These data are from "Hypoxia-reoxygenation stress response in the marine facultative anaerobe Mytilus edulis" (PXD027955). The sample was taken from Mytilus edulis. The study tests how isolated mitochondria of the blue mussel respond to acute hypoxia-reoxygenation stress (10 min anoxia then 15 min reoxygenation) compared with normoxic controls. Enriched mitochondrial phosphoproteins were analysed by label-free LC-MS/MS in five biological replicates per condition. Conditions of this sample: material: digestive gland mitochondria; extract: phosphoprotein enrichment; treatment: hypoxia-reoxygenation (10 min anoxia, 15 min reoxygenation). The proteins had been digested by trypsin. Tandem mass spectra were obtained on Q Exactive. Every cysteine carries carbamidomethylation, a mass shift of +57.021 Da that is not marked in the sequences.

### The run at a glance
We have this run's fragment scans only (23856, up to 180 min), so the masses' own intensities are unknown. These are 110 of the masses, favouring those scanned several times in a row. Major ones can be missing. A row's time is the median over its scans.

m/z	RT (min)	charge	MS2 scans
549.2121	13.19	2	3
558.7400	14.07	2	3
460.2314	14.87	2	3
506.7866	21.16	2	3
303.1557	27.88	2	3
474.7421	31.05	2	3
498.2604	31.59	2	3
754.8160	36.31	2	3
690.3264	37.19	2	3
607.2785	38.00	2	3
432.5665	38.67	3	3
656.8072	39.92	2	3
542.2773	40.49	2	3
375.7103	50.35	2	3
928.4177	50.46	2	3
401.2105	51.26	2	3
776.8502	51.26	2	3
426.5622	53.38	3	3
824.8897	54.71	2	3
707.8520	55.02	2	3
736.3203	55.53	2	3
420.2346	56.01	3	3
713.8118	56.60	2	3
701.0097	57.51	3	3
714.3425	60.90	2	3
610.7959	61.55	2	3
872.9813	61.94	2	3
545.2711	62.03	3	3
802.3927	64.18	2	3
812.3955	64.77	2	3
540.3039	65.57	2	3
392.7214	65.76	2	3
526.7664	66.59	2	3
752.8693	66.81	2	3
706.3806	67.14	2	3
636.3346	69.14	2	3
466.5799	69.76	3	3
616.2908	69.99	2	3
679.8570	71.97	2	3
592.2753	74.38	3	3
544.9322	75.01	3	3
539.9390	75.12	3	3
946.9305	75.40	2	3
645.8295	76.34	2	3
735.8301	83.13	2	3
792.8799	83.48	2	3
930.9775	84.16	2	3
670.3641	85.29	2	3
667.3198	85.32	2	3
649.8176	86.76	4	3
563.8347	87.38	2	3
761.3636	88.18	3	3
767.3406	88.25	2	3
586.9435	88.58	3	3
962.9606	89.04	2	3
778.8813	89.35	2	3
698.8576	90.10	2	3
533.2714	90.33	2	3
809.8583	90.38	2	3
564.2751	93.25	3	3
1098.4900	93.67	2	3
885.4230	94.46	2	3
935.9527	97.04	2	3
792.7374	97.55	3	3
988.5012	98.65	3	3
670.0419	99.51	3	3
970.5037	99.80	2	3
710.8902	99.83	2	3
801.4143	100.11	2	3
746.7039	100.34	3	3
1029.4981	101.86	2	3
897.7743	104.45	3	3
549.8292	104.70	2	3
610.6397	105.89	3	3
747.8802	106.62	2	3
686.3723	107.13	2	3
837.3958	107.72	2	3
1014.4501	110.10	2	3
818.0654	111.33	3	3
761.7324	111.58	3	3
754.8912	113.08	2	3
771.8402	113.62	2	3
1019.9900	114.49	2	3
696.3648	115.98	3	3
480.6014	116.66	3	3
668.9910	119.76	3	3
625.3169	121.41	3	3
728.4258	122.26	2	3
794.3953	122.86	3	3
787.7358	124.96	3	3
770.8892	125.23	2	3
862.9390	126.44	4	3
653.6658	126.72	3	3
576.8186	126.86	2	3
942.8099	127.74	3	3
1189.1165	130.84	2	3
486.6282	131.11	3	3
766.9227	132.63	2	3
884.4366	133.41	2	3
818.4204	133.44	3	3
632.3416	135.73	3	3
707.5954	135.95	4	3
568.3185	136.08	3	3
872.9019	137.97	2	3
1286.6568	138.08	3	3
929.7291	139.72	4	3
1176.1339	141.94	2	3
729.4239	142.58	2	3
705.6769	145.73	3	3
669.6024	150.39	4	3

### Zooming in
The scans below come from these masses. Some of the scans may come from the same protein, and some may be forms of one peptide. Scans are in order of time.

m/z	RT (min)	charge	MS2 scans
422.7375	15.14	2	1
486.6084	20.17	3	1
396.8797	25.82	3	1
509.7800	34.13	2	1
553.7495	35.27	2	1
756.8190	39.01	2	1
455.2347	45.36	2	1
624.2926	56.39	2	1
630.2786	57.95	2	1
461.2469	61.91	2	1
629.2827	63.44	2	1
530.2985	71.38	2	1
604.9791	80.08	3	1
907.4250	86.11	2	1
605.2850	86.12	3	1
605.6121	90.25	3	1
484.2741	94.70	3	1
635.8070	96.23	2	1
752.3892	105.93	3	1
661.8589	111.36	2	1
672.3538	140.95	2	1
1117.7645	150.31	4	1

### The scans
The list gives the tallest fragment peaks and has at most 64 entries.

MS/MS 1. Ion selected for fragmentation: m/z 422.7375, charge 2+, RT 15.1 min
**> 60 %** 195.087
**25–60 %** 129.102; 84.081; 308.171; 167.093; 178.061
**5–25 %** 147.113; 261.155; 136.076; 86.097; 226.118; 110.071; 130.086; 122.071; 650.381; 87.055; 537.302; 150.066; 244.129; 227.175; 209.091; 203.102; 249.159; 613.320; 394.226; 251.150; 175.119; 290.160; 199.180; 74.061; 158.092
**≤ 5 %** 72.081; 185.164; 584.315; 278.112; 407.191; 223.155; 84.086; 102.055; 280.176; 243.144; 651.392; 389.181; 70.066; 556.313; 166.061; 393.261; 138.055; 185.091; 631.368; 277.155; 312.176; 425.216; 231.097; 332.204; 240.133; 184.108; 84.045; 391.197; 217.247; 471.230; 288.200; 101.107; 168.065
Explained peaks: 147.113 = y1, 261.155 = y2, 537.302 = y4, 650.381 = y5, 394.226 = y6²⁺, 195.087 = b2, 308.171 = b3, 584.315 = b5, 129.102 = y1-H2O, 130.086 = y1-NH3, 243.144 = y2-H2O, 244.129 = y2-NH3, 407.191 = y3-NH3, 290.160 = b3-H2O, 167.093 = a2, 280.176 = a3, 199.180 = internal IL-CO, 223.155 = internal HI-CO, 227.175 = internal IL, 249.159 = internal LY-CO, 251.150 = internal HI, 277.155 = internal LY, 278.112 = internal YN, 391.197 = internal LYN, 84.081 = imm(K-NH3), 86.097 = imm(L/I), 87.055 = imm(N), 101.107 = imm(K), 110.071 = imm(H), 136.076 = imm(Y)
ID: GHILYNK
Match probability: 98%
Source protein: TMED10 (MEDL_6858, A0A8S3QAN6)

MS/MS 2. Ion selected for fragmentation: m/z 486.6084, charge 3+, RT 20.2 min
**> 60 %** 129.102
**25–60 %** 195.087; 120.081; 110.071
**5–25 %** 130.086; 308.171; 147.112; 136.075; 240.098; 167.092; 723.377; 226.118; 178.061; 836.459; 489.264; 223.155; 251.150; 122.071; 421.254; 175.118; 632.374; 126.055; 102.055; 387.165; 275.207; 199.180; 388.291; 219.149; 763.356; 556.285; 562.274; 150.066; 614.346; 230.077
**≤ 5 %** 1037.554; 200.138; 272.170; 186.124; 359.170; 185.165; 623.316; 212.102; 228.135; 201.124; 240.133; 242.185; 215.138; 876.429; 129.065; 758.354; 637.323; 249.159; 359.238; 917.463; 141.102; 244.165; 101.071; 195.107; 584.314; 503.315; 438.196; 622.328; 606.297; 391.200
Relative to scan 1, this peptide measures about 613.34 Da heavier. Shared peaks include that scan's b2, b3, b5 and y1.
Explained peaks: 147.112 = y1, 275.207 = y2, 388.291 = y3, 503.315 = y4, 1037.554 = y8, 195.087 = b2, 308.171 = b3, 421.254 = b4, 584.314 = b5, 129.102 = y1-H2O, 130.086 = y1-NH3, 614.346 = y5-H2O, 167.092 = a2, 102.055 = imm(E), 110.071 = imm(H), 136.075 = imm(Y)
ID: GHILYNKEDIKK
Match probability: 99%
Source protein: TMED10 (MEDL_6858, A0A8S3QAN6)

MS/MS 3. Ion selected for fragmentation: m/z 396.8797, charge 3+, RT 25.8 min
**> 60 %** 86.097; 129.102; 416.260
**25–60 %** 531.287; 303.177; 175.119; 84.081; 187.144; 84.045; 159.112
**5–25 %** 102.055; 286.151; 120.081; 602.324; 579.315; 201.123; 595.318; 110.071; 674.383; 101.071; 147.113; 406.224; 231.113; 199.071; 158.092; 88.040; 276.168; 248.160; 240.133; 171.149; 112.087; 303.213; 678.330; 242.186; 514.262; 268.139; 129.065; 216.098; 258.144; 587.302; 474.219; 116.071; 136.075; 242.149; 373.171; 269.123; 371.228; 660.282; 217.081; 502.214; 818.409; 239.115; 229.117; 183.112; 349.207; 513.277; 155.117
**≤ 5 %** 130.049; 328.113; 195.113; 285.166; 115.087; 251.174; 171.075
Explained peaks: 175.119 = y1, 303.177 = y2, 416.260 = y3, 531.287 = y4, 602.324 = y5, 474.219 = y8²⁺, 242.186 = b2, 371.228 = b3, 587.302 = b5, 158.092 = y1-NH3, 285.166 = y2-H2O, 286.151 = y2-NH3, 513.277 = y4-H2O, 514.262 = y4-NH3, 199.071 = internal ES-H2O, 201.123 = internal DL-CO, 217.081 = internal ES, 229.117 = internal DL, 240.133 = internal KE-H2O, 242.149 = internal LQ, 258.144 = internal KE, 84.045 = imm(E-H2O), 84.081 = imm(K-NH3), 86.097 = imm(L/I), 88.040 = imm(D), 101.071 = imm(Q), 102.055 = imm(E), 112.087 = imm(R-NH3)
ID: LKESEADLQR
Match probability: 98%
Source protein: SEPT7 (MEDL_45425, A0A8S3TVI5)

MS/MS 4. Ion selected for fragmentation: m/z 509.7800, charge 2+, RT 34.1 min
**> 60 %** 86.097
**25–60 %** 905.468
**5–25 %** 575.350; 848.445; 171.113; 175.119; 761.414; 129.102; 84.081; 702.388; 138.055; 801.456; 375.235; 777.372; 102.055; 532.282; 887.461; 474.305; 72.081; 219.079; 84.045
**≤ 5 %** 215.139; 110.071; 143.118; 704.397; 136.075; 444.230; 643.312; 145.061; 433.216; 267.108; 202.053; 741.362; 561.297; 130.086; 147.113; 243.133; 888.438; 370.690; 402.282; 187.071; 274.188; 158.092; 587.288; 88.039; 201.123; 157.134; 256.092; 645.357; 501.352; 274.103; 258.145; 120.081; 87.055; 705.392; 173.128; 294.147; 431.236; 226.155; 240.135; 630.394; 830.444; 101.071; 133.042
Explained peaks: 175.119 = y1, 274.188 = y2, 375.235 = y3, 474.305 = y4, 575.350 = y5, 704.397 = y6, 761.414 = y7, 848.445 = y8, 905.468 = y9, 171.113 = b2, 258.145 = b3, 158.092 = y1-NH3, 830.444 = y8-H2O, 887.461 = y9-H2O, 888.438 = y9-NH3, 444.230 = y9-H2O²⁺, 240.135 = b3-H2O, 143.118 = a2, 145.061 = internal GS, 173.128 = internal TV-CO, 187.071 = internal GE, 201.123 = internal TV, 256.092 = internal SGE-H2O, 274.103 = internal SGE, 72.081 = imm(V), 84.045 = imm(E-H2O), 86.097 = imm(L/I), 102.055 = imm(E)
ID: IGSGETVTVR
Match probability: 99%
Source protein: Golgi resident protein GCP60 (MEDL_14066, A0A8S3QX20)
Likely co-fragmented peptide: AM[Oxidation]VGIVSGGGR (2+, m/z 510.27): 219.079 = b2, 433.216 = y5, 532.282 = y6, 702.388 = y8, 801.456 = y9

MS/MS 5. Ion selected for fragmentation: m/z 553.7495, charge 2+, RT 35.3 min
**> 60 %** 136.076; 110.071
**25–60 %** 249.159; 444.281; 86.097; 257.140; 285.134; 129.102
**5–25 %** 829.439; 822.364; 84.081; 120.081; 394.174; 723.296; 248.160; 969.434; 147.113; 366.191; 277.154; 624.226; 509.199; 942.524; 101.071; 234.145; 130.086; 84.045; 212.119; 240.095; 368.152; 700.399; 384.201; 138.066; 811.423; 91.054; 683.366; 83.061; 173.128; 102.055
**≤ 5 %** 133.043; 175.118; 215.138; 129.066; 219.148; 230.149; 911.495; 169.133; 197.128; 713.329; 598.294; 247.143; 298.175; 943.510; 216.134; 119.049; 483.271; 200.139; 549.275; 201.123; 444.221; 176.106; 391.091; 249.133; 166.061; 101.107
Explained peaks: 147.113 = y1, 234.145 = y2, 394.174 = y3, 509.199 = y4, 624.226 = y5, 723.296 = y6, 822.364 = y7, 969.434 = y8, 285.134 = b2, 384.201 = b3, 483.271 = b4, 598.294 = b5, 713.329 = b6, 129.102 = y1-H2O, 130.086 = y1-NH3, 216.134 = y2-H2O, 366.191 = b3-H2O, 257.140 = a2, 391.091 = internal DDC, 84.081 = imm(K-NH3), 101.107 = imm(K), 110.071 = imm(H), 120.081 = imm(F), 133.043 = imm(C(cam))
ID: HFVVDDCSK
Match probability: 99%
Source protein: FAD dependent oxidoreductase domain-containing protein (MEDL_7710, A0A8S3QAD1)
Likely co-fragmented peptide: YLEQQPVTK (2+, m/z 553.30): 248.160 = y2, 277.154 = b2, 444.281 = y4, 700.399 = y6, 829.439 = y7, 942.524 = y8

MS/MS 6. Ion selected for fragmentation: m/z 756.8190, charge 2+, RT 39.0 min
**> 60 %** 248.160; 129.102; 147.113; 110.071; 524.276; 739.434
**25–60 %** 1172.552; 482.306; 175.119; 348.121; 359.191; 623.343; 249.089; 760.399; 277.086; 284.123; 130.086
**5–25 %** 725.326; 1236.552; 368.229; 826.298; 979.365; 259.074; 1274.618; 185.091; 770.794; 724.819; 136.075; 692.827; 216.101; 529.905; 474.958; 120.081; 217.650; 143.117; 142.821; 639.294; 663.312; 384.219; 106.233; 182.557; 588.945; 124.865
Explained peaks: 147.113 = y1, 248.160 = y2, 524.276 = y4, 623.343 = y5, 760.399 = y6, 1236.552 = y10, 277.086 = b2, 348.121 = b3, 129.102 = y1-H2O, 130.086 = y1-NH3, 359.191 = y3-H2O, 1172.552 = y10-CH4SO, 259.074 = b2-H2O, 284.123 = b3-CH4SO, 826.298 = b7-CH4SO, 249.089 = a2, 724.819 = precursor-CH4SO²⁺, 110.071 = imm(H), 120.081 = imm(F), 725.326 = precursor-CH4SO²⁺ isotope
ID: M[Oxidation]EAEM[Oxidation]EHVFETK
Match probability: 99%
Source protein: SEPT7 (MEDL_45425, A0A8S3TVI5)

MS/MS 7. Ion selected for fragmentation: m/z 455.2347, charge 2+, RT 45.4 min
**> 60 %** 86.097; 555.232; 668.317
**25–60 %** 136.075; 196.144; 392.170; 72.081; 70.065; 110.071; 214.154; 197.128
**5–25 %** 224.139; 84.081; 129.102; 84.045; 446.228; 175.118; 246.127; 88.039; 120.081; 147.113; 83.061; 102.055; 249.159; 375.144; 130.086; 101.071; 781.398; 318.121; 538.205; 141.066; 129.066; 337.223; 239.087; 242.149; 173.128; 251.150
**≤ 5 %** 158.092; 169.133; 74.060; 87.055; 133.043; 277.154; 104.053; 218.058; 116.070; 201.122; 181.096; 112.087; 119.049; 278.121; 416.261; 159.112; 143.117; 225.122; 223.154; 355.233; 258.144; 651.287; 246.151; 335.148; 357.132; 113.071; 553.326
Explained peaks: 175.118 = y1, 335.148 = y2, 392.170 = y3, 555.232 = y4, 278.121 = y4²⁺, 668.317 = y5, 781.398 = y6, 242.149 = b2, 355.233 = b3, 158.092 = y1-NH3, 318.121 = y2-NH3, 375.144 = y3-NH3, 538.205 = y4-NH3, 651.287 = y5-NH3, 224.139 = b2-H2O, 225.122 = b2-NH3, 337.223 = b3-H2O, 101.071 = a1, 214.154 = a2, 446.228 = precursor-H2O²⁺, 218.058 = internal GC, 249.159 = internal LY-CO, 277.154 = internal LY, 84.045 = imm(Q-NH3), 86.097 = imm(L/I), 112.087 = imm(R-NH3), 133.043 = imm(C(cam)), 136.075 = imm(Y)
ID: QLLYGCR
Match probability: 99%
Source protein: OCIA domain-containing protein (MEDL_19225, A0A8S3R6L1)

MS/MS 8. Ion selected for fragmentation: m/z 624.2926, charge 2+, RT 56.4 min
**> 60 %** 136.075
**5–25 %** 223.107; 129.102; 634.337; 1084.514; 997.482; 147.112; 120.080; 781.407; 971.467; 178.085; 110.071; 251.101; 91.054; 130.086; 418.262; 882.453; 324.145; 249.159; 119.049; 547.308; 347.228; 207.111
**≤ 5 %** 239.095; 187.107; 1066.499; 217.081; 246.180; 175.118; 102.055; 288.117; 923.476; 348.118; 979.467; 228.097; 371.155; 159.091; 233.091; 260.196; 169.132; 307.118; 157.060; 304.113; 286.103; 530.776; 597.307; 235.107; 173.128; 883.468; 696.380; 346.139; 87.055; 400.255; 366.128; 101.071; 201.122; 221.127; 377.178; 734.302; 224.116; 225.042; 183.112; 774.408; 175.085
Explained peaks: 147.112 = y1, 246.180 = y2, 347.228 = y3, 418.262 = y4, 547.308 = y5, 634.337 = y6, 781.407 = y7, 882.453 = y8, 997.482 = y9, 1084.514 = y10, 251.101 = b2, 366.128 = b3, 129.102 = y1-H2O, 130.086 = y1-NH3, 400.255 = y4-H2O, 979.467 = y9-H2O, 1066.499 = y10-H2O, 233.091 = b2-H2O, 348.118 = b3-H2O, 223.107 = a2, 173.128 = internal TV-CO, 183.112 = internal TV-H2O, 201.122 = internal TV, 207.111 = internal FS-CO, 217.081 = internal DT, 235.107 = internal FS, 286.103 = internal SDT-H2O, 288.117 = internal SEA, 304.113 = internal SDT, 102.055 = imm(E), 120.080 = imm(F), 136.075 = imm(Y)
ID: YSDTFSEATVK
Match probability: 99%
Source protein: SWAP70 (MEDL_50662, A0A8S3U3N0)

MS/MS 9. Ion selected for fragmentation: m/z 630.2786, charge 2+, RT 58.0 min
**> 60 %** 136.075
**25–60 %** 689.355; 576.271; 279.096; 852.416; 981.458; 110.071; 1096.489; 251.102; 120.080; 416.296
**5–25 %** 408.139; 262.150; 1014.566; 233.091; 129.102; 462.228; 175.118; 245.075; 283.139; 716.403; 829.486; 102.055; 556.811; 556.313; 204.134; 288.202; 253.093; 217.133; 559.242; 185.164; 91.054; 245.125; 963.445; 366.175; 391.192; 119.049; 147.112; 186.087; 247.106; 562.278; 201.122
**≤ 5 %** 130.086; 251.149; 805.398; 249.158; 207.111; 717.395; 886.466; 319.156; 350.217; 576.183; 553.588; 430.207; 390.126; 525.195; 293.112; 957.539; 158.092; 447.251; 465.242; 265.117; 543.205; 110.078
Explained peaks: 175.118 = y1, 262.150 = y2, 391.192 = y3, 462.228 = y4, 576.271 = y5, 689.355 = y6, 852.416 = y7, 981.458 = y8, 1096.489 = y9, 279.096 = b2, 408.139 = b3, 158.092 = y1-NH3, 245.125 = y2-NH3, 559.242 = y5-NH3, 963.445 = y8-H2O, 390.126 = b3-H2O, 251.102 = a2, 186.087 = internal NA, 245.075 = internal DE, 265.117 = internal EY-CO, 293.112 = internal EY, 102.055 = imm(E), 136.075 = imm(Y)
ID: YDEYLNAESR
Match probability: 99%
Source protein: SEPT7 (MEDL_45425, A0A8S3TVI5)
Likely co-fragmented peptide: FPGQLNADLRK (2+, m/z 629.85): 147.112 = y1, 416.296 = y3, 430.207 = b4, 716.403 = y6, 829.486 = y7, 957.539 = y8, 1014.566 = y9

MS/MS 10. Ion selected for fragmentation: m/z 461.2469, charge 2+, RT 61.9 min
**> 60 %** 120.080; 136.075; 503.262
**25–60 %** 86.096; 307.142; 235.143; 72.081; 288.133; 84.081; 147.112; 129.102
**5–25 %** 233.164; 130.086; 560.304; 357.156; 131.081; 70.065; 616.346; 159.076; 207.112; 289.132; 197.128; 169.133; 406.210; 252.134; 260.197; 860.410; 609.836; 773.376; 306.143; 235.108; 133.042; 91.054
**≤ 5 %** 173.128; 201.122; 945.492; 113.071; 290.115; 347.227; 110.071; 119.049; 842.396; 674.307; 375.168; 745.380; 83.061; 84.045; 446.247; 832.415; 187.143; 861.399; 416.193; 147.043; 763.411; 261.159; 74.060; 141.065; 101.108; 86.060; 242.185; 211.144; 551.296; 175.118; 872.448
Explained peaks: 147.112 = y1, 307.142 = y2, 406.210 = y3, 503.262 = y4, 252.134 = y4²⁺, 616.346 = y5, 763.411 = y6, 159.076 = b2, 306.143 = b3, 129.102 = y1-H2O, 130.086 = y1-NH3, 289.132 = y2-H2O, 290.115 = y2-NH3, 141.065 = b2-H2O, 288.133 = b3-H2O, 131.081 = a2, 169.133 = internal PV-CO, 197.128 = internal PV, 207.112 = internal SF-CO, 211.144 = internal IP, 233.164 = internal FI-CO, 235.108 = internal SF, 261.159 = internal FI, 357.156 = internal PVC, 70.065 = imm(P), 72.081 = imm(V), 84.081 = imm(K-NH3), 86.096 = imm(L/I), 101.108 = imm(K), 120.080 = imm(F), 133.042 = imm(C(cam))
ID: ASFIPVCK
Match probability: 99%
Source protein: OCIA domain-containing protein (MEDL_19225, A0A8S3R6L1)

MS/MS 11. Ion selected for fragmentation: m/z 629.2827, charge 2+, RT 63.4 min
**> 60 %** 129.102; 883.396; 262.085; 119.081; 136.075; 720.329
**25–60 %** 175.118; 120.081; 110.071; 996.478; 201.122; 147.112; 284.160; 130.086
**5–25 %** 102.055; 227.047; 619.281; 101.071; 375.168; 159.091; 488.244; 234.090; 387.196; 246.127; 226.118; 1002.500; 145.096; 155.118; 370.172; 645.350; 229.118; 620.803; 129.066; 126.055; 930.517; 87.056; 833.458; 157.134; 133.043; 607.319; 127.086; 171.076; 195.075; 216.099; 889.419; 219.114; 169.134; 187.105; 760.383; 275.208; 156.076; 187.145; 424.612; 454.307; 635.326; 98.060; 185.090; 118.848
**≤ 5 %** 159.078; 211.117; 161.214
Explained peaks: 175.118 = y1, 387.196 = y3, 488.244 = y4, 619.281 = y5, 720.329 = y6, 883.396 = y7, 996.478 = y8, 262.085 = b2, 375.168 = b3, 370.172 = y3-NH3, 234.090 = a2, 133.043 = imm(C(cam)), 136.075 = imm(Y)
ID: TCLYTMTPDR
Match probability: 99%
Source protein: FAD dependent oxidoreductase domain-containing protein (MEDL_7710, A0A8S3QAD1)

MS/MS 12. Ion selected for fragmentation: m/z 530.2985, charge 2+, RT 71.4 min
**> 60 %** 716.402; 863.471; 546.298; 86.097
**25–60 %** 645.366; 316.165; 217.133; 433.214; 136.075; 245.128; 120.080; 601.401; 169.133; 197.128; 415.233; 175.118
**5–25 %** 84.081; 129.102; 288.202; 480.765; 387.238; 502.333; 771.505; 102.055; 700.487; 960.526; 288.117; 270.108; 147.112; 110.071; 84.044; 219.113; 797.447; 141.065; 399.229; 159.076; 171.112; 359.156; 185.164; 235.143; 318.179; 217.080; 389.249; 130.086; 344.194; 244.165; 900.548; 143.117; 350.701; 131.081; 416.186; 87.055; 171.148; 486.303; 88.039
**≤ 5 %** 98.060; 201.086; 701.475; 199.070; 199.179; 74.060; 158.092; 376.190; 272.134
Explained peaks: 175.118 = y1, 376.190 = y3, 433.214 = y4, 546.298 = y5, 645.366 = y6, 716.402 = y7, 863.471 = y8, 960.526 = y9, 480.765 = y9²⁺, 197.128 = b2, 344.194 = b3, 415.233 = b4, 158.092 = y1-NH3, 272.134 = y2-NH3, 416.186 = y4-NH3, 169.133 = a2, 387.238 = a4, 143.117 = internal AV-CO, 171.112 = internal AV, 217.133 = internal PF-CO, 219.113 = internal FA, 245.128 = internal PF, 316.165 = internal PFA, 318.179 = internal FAV, 86.097 = imm(L/I), 87.055 = imm(N), 120.080 = imm(F)
ID: VPFAVIGSNR
Match probability: 99%
Source protein: SEPT7 (MEDL_45425, A0A8S3TVI5)

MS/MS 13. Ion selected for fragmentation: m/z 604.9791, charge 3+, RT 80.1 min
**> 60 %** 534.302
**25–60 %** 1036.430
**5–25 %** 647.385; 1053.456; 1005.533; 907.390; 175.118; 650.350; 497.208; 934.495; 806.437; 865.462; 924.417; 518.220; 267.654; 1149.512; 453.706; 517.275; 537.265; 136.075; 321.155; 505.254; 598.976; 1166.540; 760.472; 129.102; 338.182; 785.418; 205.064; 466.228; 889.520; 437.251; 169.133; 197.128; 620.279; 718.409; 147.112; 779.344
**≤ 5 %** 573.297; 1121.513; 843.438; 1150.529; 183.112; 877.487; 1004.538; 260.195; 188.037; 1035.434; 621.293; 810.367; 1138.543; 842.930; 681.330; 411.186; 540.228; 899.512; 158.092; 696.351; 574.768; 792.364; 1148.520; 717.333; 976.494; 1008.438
Explained peaks: 175.118 = y1, 338.182 = y2, 437.251 = y3, 534.302 = y4, 267.654 = y4²⁺, 647.385 = y5, 760.472 = y6, 889.520 = y7, 1004.538 = y8, 650.350 = y11²⁺, 785.418 = y13²⁺, 842.930 = y14²⁺, 924.417 = b8, 1053.456 = b9, 1166.540 = b10, 158.092 = y1-NH3, 321.155 = y2-NH3, 517.275 = y4-NH3, 497.208 = b4-NH3, 792.364 = b7-NH3, 907.390 = b8-NH3, 453.706 = b8-H2O²⁺, 1035.434 = b9-H2O, 1036.430 = b9-NH3, 518.220 = b9-H2O²⁺, 1148.520 = b10-H2O, 1149.512 = b10-NH3, 574.768 = b10-H2O²⁺, 1138.543 = a10, 598.976 = precursor-H2O³⁺, 169.133 = internal PV-CO, 197.128 = internal PV, 411.186 = internal PPTD, 540.228 = internal PPTDE, 136.075 = imm(Y), 843.438 = y14²⁺ isotope
ID: QDNRPPTDEIIPVYR
Match probability: 99%
Source protein: Golgi resident protein GCP60 (MEDL_14066, A0A8S3QX20)
Likely co-fragmented peptide: GM[Oxidation]AGAGVLAGFDK (2+, m/z 605.30): 147.112 = y1, 205.064 = b2, 466.228 = y4, 537.265 = y5, 806.437 = y8, 934.495 = y10, 1005.533 = y11

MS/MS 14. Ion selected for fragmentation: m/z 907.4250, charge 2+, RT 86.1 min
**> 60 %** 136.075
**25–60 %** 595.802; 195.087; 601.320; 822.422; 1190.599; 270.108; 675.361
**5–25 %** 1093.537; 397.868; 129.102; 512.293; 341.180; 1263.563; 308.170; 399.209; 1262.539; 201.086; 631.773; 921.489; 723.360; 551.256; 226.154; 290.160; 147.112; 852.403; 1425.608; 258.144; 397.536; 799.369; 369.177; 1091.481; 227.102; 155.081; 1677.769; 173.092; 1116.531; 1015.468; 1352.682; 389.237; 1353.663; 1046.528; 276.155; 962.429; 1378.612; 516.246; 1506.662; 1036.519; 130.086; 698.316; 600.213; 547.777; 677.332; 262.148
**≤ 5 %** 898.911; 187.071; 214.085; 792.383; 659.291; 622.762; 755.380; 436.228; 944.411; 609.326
Explained peaks: 147.112 = y1, 276.155 = y2, 389.237 = y3, 609.326 = y5, 723.360 = y6, 852.403 = y7, 1015.468 = y8, 1116.531 = y9, 1378.612 = y11, 1506.662 = y12, 195.087 = b2, 308.170 = b3, 436.228 = b4, 551.256 = b5, 698.316 = b6, 799.369 = b7, 962.429 = b8, 1091.481 = b9, 1262.539 = b11, 631.773 = b11²⁺, 1425.608 = b12, 129.102 = y1-H2O, 130.086 = y1-NH3, 258.144 = y2-H2O, 290.160 = b3-H2O, 944.411 = b8-H2O, 622.762 = b11-H2O²⁺, 898.911 = precursor-NH3²⁺, 136.075 = imm(Y)
ID: HGIQDFTYENGYLEK
Match probability: 99%
Source protein: SWAP70 (MEDL_50662, A0A8S3U3N0)

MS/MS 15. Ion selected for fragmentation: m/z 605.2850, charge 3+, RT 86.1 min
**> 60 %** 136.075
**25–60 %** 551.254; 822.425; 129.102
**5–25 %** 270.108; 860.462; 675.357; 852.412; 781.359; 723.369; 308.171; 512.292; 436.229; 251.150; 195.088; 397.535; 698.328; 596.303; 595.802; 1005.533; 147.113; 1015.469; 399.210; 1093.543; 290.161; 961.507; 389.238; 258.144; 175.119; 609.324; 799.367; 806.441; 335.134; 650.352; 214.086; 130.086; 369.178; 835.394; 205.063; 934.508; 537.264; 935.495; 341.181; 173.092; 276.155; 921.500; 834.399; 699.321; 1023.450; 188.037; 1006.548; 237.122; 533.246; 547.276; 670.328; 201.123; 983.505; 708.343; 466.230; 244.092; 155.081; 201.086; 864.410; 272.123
The same neutral mass as scan 14, at another charge and at about the same time. Shared peaks include scan 14's b7, y1, y2, y3, y5, y6, y7 and y8.
Explained peaks: 147.113 = y1, 276.155 = y2, 389.238 = y3, 609.324 = y5, 723.369 = y6, 852.412 = y7, 1015.469 = y8, 195.088 = b2, 308.171 = b3, 436.229 = b4, 551.254 = b5, 698.328 = b6, 799.367 = b7, 129.102 = y1-H2O, 130.086 = y1-NH3, 258.144 = y2-H2O, 834.399 = y7-H2O, 290.161 = b3-H2O, 533.246 = b5-H2O, 781.359 = b7-H2O, 670.328 = a6, 244.092 = internal QD, 335.134 = internal NGY, 136.075 = imm(Y)
ID: HGIQDFTYENGYLEK
Match probability: 99%
Source protein: SWAP70 (MEDL_50662, A0A8S3U3N0)

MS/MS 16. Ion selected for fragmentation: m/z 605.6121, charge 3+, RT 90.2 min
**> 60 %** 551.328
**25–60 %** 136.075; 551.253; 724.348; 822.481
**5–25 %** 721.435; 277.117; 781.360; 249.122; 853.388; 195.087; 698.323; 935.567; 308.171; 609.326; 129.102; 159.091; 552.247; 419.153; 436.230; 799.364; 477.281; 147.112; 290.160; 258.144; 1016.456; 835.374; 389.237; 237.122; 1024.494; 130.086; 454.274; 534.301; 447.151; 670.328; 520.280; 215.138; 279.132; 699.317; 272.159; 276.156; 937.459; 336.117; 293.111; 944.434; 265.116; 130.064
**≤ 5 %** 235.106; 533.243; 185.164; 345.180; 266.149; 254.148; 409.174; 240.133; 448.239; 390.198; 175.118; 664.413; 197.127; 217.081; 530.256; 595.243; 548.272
Against scan 14, the neutral mass is about 0.98 Da heavier. Recurring here: that scan's b4, b5, b6, b7, y1, y2, y3 and y5. Shifted by that mass: that scan's y6 to 724.348, y7 to 853.388, y8 to 1016.456.
Explained peaks: 147.112 = y1, 276.156 = y2, 389.237 = y3, 609.326 = y5, 724.348 = y6, 853.388 = y7, 1016.456 = y8, 195.087 = b2, 308.171 = b3, 436.230 = b4, 551.253 = b5, 698.323 = b6, 799.364 = b7, 129.102 = y1-H2O, 130.086 = y1-NH3, 258.144 = y2-H2O, 835.374 = y7-H2O, 290.160 = b3-H2O, 533.243 = b5-H2O, 781.360 = b7-H2O, 944.434 = b8-H2O, 595.243 = b10-NH3²⁺, 670.328 = a6, 237.122 = internal TY-CO, 249.122 = internal FT, 265.116 = internal TY, 293.111 = internal YE, 336.117 = internal N[Deamidated]GY, 136.075 = imm(Y)
ID: HGIQDFTYEN[Deamidated]GYLEK
Match probability: 99%
Source protein: SWAP70 (MEDL_50662, A0A8S3U3N0)

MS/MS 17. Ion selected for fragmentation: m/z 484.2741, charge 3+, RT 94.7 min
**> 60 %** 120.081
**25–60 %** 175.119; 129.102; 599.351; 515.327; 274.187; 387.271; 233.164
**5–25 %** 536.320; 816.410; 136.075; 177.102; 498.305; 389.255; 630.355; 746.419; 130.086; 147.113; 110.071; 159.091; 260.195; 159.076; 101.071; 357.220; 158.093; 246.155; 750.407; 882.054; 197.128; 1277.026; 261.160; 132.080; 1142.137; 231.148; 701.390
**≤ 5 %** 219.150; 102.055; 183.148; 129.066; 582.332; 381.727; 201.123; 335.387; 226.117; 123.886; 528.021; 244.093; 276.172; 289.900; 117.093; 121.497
Explained peaks: 175.119 = y1, 274.187 = y2, 387.271 = y3, 515.327 = y4, 630.355 = y5, 701.390 = y6, 816.410 = y7, 276.172 = b2, 389.255 = b3, 536.320 = b4, 750.407 = b6, 158.093 = y1-NH3, 498.305 = y4-NH3, 233.164 = internal FI-CO, 244.093 = internal DQ, 261.160 = internal FI, 101.071 = imm(Q), 120.081 = imm(F)
ID: KFIFVDADQIVR
Match probability: 99%
Source protein: HUGT (MEDL_14390, A0A8S3QZG6)

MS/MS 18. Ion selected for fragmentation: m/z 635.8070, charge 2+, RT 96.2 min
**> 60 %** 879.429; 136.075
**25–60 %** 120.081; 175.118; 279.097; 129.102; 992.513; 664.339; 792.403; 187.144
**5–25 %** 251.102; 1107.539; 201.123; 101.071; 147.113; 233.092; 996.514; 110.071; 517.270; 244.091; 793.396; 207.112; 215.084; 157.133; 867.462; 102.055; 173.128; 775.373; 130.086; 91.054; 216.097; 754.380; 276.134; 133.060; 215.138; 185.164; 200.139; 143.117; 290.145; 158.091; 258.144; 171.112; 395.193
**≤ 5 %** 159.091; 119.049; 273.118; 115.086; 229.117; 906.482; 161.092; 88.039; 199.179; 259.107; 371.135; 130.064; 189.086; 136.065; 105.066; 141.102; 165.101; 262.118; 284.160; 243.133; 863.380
Explained peaks: 175.118 = y1, 290.145 = y2, 517.270 = y4, 664.339 = y5, 792.403 = y6, 879.429 = y7, 992.513 = y8, 1107.539 = y9, 279.097 = b2, 158.091 = y1-NH3, 273.118 = y2-NH3, 775.373 = y6-NH3, 251.102 = a2, 173.128 = internal IS-CO, 201.123 = internal IS, 216.097 = internal SQ, 229.117 = internal DI, 262.118 = internal FN, 276.134 = internal QF, 88.039 = imm(D), 101.071 = imm(Q), 120.081 = imm(F), 136.075 = imm(Y)
ID: YDISQFNIDR
Match probability: 99%
Source protein: FAD dependent oxidoreductase domain-containing protein (MEDL_7710, A0A8S3QAD1)

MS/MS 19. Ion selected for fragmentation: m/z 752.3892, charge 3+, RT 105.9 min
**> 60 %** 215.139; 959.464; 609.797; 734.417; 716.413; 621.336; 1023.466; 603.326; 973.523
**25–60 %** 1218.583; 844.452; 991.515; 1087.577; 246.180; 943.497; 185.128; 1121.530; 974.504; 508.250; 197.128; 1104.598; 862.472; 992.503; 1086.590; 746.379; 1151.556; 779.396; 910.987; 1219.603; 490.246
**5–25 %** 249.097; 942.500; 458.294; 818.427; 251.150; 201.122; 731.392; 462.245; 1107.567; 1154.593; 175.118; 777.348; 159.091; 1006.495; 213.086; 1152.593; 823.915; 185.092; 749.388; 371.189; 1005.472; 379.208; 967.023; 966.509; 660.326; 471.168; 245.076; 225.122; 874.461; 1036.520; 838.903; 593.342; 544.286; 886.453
Explained peaks: 246.180 = y2, 779.396 = y7, 1023.466 = y9, 1151.556 = y10, 874.461 = y15²⁺, 371.189 = b3, 508.250 = b4, 621.336 = b5, 734.417 = b6, 862.472 = b7, 991.515 = b8, 1104.598 = b9, 959.464 = y9-CH4SO, 225.122 = b2-H2O, 490.246 = b4-H2O, 603.326 = b5-H2O, 716.413 = b6-H2O, 844.452 = b7-H2O, 974.504 = b8-NH3, 1086.590 = b9-H2O, 1087.577 = b9-NH3, 544.286 = b9-NH3²⁺, 215.139 = a2, 593.342 = a5, 746.379 = precursor-H2O³⁺, 245.076 = internal DE, 251.150 = internal HL, 379.208 = internal IQH
ID: EIQHLIQEIKDESM[Oxidation]VAEVK
Match probability: 99%
Source protein: VPS4 (MEDL_13648, A0A8S3QQH7)

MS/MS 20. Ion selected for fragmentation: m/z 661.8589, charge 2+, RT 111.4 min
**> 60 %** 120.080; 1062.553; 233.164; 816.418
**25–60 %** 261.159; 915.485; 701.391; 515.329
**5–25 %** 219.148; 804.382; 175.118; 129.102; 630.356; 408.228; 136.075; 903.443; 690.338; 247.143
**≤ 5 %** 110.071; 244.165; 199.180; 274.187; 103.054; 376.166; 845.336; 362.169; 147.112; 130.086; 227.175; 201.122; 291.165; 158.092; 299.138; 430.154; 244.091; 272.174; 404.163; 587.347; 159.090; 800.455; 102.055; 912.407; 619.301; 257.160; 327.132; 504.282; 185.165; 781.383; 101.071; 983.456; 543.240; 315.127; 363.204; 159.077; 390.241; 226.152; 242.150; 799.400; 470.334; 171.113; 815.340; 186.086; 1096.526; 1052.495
Compared with scan 17, the neutral mass is about 128.10 Da lighter. Shared peaks include scan 17's y1, y2, y4, y5, y6 and y7. Shifted by that mass: that scan's b3 to 261.159 (b2 here), b4 to 408.228 (b3 here).
Explained peaks: 175.118 = y1, 274.187 = y2, 515.329 = y4, 630.356 = y5, 701.391 = y6, 816.418 = y7, 915.485 = y8, 1062.553 = y9, 261.159 = b2, 408.228 = b3, 158.092 = y1-NH3, 257.160 = y2-NH3, 233.164 = a2, 219.148 = internal FV-CO, 242.150 = internal QI, 244.091 = internal DQ, 247.143 = internal FV, 315.127 = internal ADQ, 362.169 = internal FVD, 430.154 = internal DADQ, 101.071 = imm(Q), 120.080 = imm(F)
ID: FIFVDADQIVR
Match probability: 99%
Source protein: HUGT (MEDL_14390, A0A8S3QZG6)

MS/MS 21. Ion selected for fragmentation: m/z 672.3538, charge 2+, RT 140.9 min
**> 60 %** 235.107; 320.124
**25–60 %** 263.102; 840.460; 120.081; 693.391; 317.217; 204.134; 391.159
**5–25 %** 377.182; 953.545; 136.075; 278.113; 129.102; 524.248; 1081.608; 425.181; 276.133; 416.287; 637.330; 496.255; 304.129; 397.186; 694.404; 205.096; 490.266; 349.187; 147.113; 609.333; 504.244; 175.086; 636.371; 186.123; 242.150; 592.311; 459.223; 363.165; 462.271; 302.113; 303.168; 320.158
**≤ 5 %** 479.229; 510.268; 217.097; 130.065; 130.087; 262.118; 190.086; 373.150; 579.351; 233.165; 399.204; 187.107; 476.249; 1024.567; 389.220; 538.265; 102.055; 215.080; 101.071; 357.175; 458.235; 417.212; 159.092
Explained peaks: 147.113 = y1, 204.134 = y2, 317.217 = y3, 416.287 = y4, 579.351 = y5, 636.371 = y6, 693.391 = y7, 840.460 = y8, 953.545 = y9, 1081.608 = y11, 263.102 = b2, 320.124 = b3, 391.159 = b4, 504.244 = b5, 129.102 = y1-H2O, 130.087 = y1-NH3, 186.123 = y2-H2O, 187.107 = y2-NH3, 302.113 = b3-H2O, 373.150 = b4-H2O, 235.107 = a2, 363.165 = a4, 476.249 = a5, 205.096 = internal FG, 242.150 = internal GAL, 262.118 = internal FGG, 276.133 = internal FGA, 278.113 = internal GGY, 320.158 = internal GYV, 377.182 = internal GGYV, 389.220 = internal FGAL, 425.181 = internal FGGY, 120.081 = imm(F), 136.075 = imm(Y)
ID: DFGALFGGYVIGK
Match probability: 99%
Source protein: OCIA domain-containing protein (MEDL_19225, A0A8S3R6L1)

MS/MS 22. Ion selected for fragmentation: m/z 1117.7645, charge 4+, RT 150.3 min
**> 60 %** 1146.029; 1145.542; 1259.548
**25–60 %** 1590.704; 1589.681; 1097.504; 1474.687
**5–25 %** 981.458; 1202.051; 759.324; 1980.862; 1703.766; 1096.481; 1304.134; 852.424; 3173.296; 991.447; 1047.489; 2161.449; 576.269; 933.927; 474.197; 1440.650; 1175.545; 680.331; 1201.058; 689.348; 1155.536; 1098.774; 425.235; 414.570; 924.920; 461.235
Against scan 9, the neutral mass is about 3208.49 Da heavier. Shared peaks include that scan's y5, y6, y7, y8 and y9.
Explained peaks: 576.269 = y5, 689.348 = y6, 852.424 = y7, 981.458 = y8, 1096.481 = y9, 1259.548 = y10, 1474.687 = y12, 1589.681 = y13, 1980.862 = y16, 1047.489 = y17²⁺, 1145.542 = y19²⁺, 1175.545 = b12, 1590.704 = b16, 924.920 = y15-NH3²⁺, 1201.058 = y20-NH3²⁺, 425.235 = internal PVID, 474.197 = internal PGFGD
ID: LTTVDTPGFGDAVDNSNCWQPVIDYIDSKYDEYLNAESR
Match probability: 90%
Source protein: SEPT7 (MEDL_45425, A0A8S3TVI5)

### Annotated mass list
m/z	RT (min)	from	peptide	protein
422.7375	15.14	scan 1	GHILYNK	TMED10 (A0A8S3QAN6)
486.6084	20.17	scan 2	GHILYNKEDIKK	TMED10 (A0A8S3QAN6)
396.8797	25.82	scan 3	LKESEADLQR	SEPT7 (A0A8S3TVI5)
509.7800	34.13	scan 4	IGSGETVTVR	Golgi resident protein GCP60 (A0A8S3QX20)
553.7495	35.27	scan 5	HFVVDDCSK	FAD dependent oxidoreductase domain-containing protein (A0A8S3QAD1)
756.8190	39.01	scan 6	M[Oxidation]EAEM[Oxidation]EHVFETK	SEPT7 (A0A8S3TVI5)
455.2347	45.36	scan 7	QLLYGCR	OCIA domain-containing protein (A0A8S3R6L1)
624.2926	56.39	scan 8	YSDTFSEATVK	SWAP70 (A0A8S3U3N0)
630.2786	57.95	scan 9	YDEYLNAESR	SEPT7 (A0A8S3TVI5)
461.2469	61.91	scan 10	ASFIPVCK	OCIA domain-containing protein (A0A8S3R6L1)
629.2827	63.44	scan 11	TCLYTMTPDR	FAD dependent oxidoreductase domain-containing protein (A0A8S3QAD1)
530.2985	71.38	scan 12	VPFAVIGSNR	SEPT7 (A0A8S3TVI5)
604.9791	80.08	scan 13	QDNRPPTDEIIPVYR	Golgi resident protein GCP60 (A0A8S3QX20)
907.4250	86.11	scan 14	HGIQDFTYENGYLEK	SWAP70 (A0A8S3U3N0)
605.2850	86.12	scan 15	HGIQDFTYENGYLEK	SWAP70 (A0A8S3U3N0)
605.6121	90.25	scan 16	HGIQDFTYEN[Deamidated]GYLEK	SWAP70 (A0A8S3U3N0)
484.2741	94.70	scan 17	KFIFVDADQIVR	HUGT (A0A8S3QZG6)
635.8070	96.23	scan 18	YDISQFNIDR	FAD dependent oxidoreductase domain-containing protein (A0A8S3QAD1)
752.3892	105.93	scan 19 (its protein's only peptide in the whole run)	EIQHLIQEIKDESM[Oxidation]VAEVK	VPS4 (A0A8S3QQH7) (rests on one peptide)
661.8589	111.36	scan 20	FIFVDADQIVR	HUGT (A0A8S3QZG6)
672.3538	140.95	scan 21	DFGALFGGYVIGK	OCIA domain-containing protein (A0A8S3R6L1)
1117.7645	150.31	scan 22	LTTVDTPGFGDAVDNSNCWQPVIDYIDSKYDEYLNAESR	SEPT7 (A0A8S3TVI5)

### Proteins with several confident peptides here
- Scans 1 and 2: 2 peptides of TMED10 (MEDL_6858, A0A8S3QAN6). These scans cover residues 45-56 of its 194 residues.
- Scans 3, 6, 9, 12 and 22: 5 peptides of SEPT7 (MEDL_45425, A0A8S3TVI5). These scans cover residues 300-338, 435-444, 542-553 and 561-570 of its 625 residues.
- Scans 4 and 13: 2 peptides of Golgi resident protein GCP60 (MEDL_14066, A0A8S3QX20). These scans cover residues 328-337 and 404-418 of its 462 residues.
- Scans 5, 11 and 18: 3 peptides of FAD dependent oxidoreductase domain-containing protein (MEDL_7710, A0A8S3QAD1). These scans cover residues 521-539 and 576-585 of its 615 residues.
- Scans 7, 10 and 21: 3 peptides of OCIA domain-containing protein (MEDL_19225, A0A8S3R6L1). These scans cover residues 57-63 and 98-118 of its 290 residues.
- Scans 8, 14, 15 and 16: 2 peptides of SWAP70 (MEDL_50662, A0A8S3U3N0). These scans cover residues 73-83 and 690-704 of its 1497 residues.
- Scans 17 and 20: 2 peptides of HUGT (MEDL_14390, A0A8S3QZG6). These scans cover residues 204-215 of its 409 residues.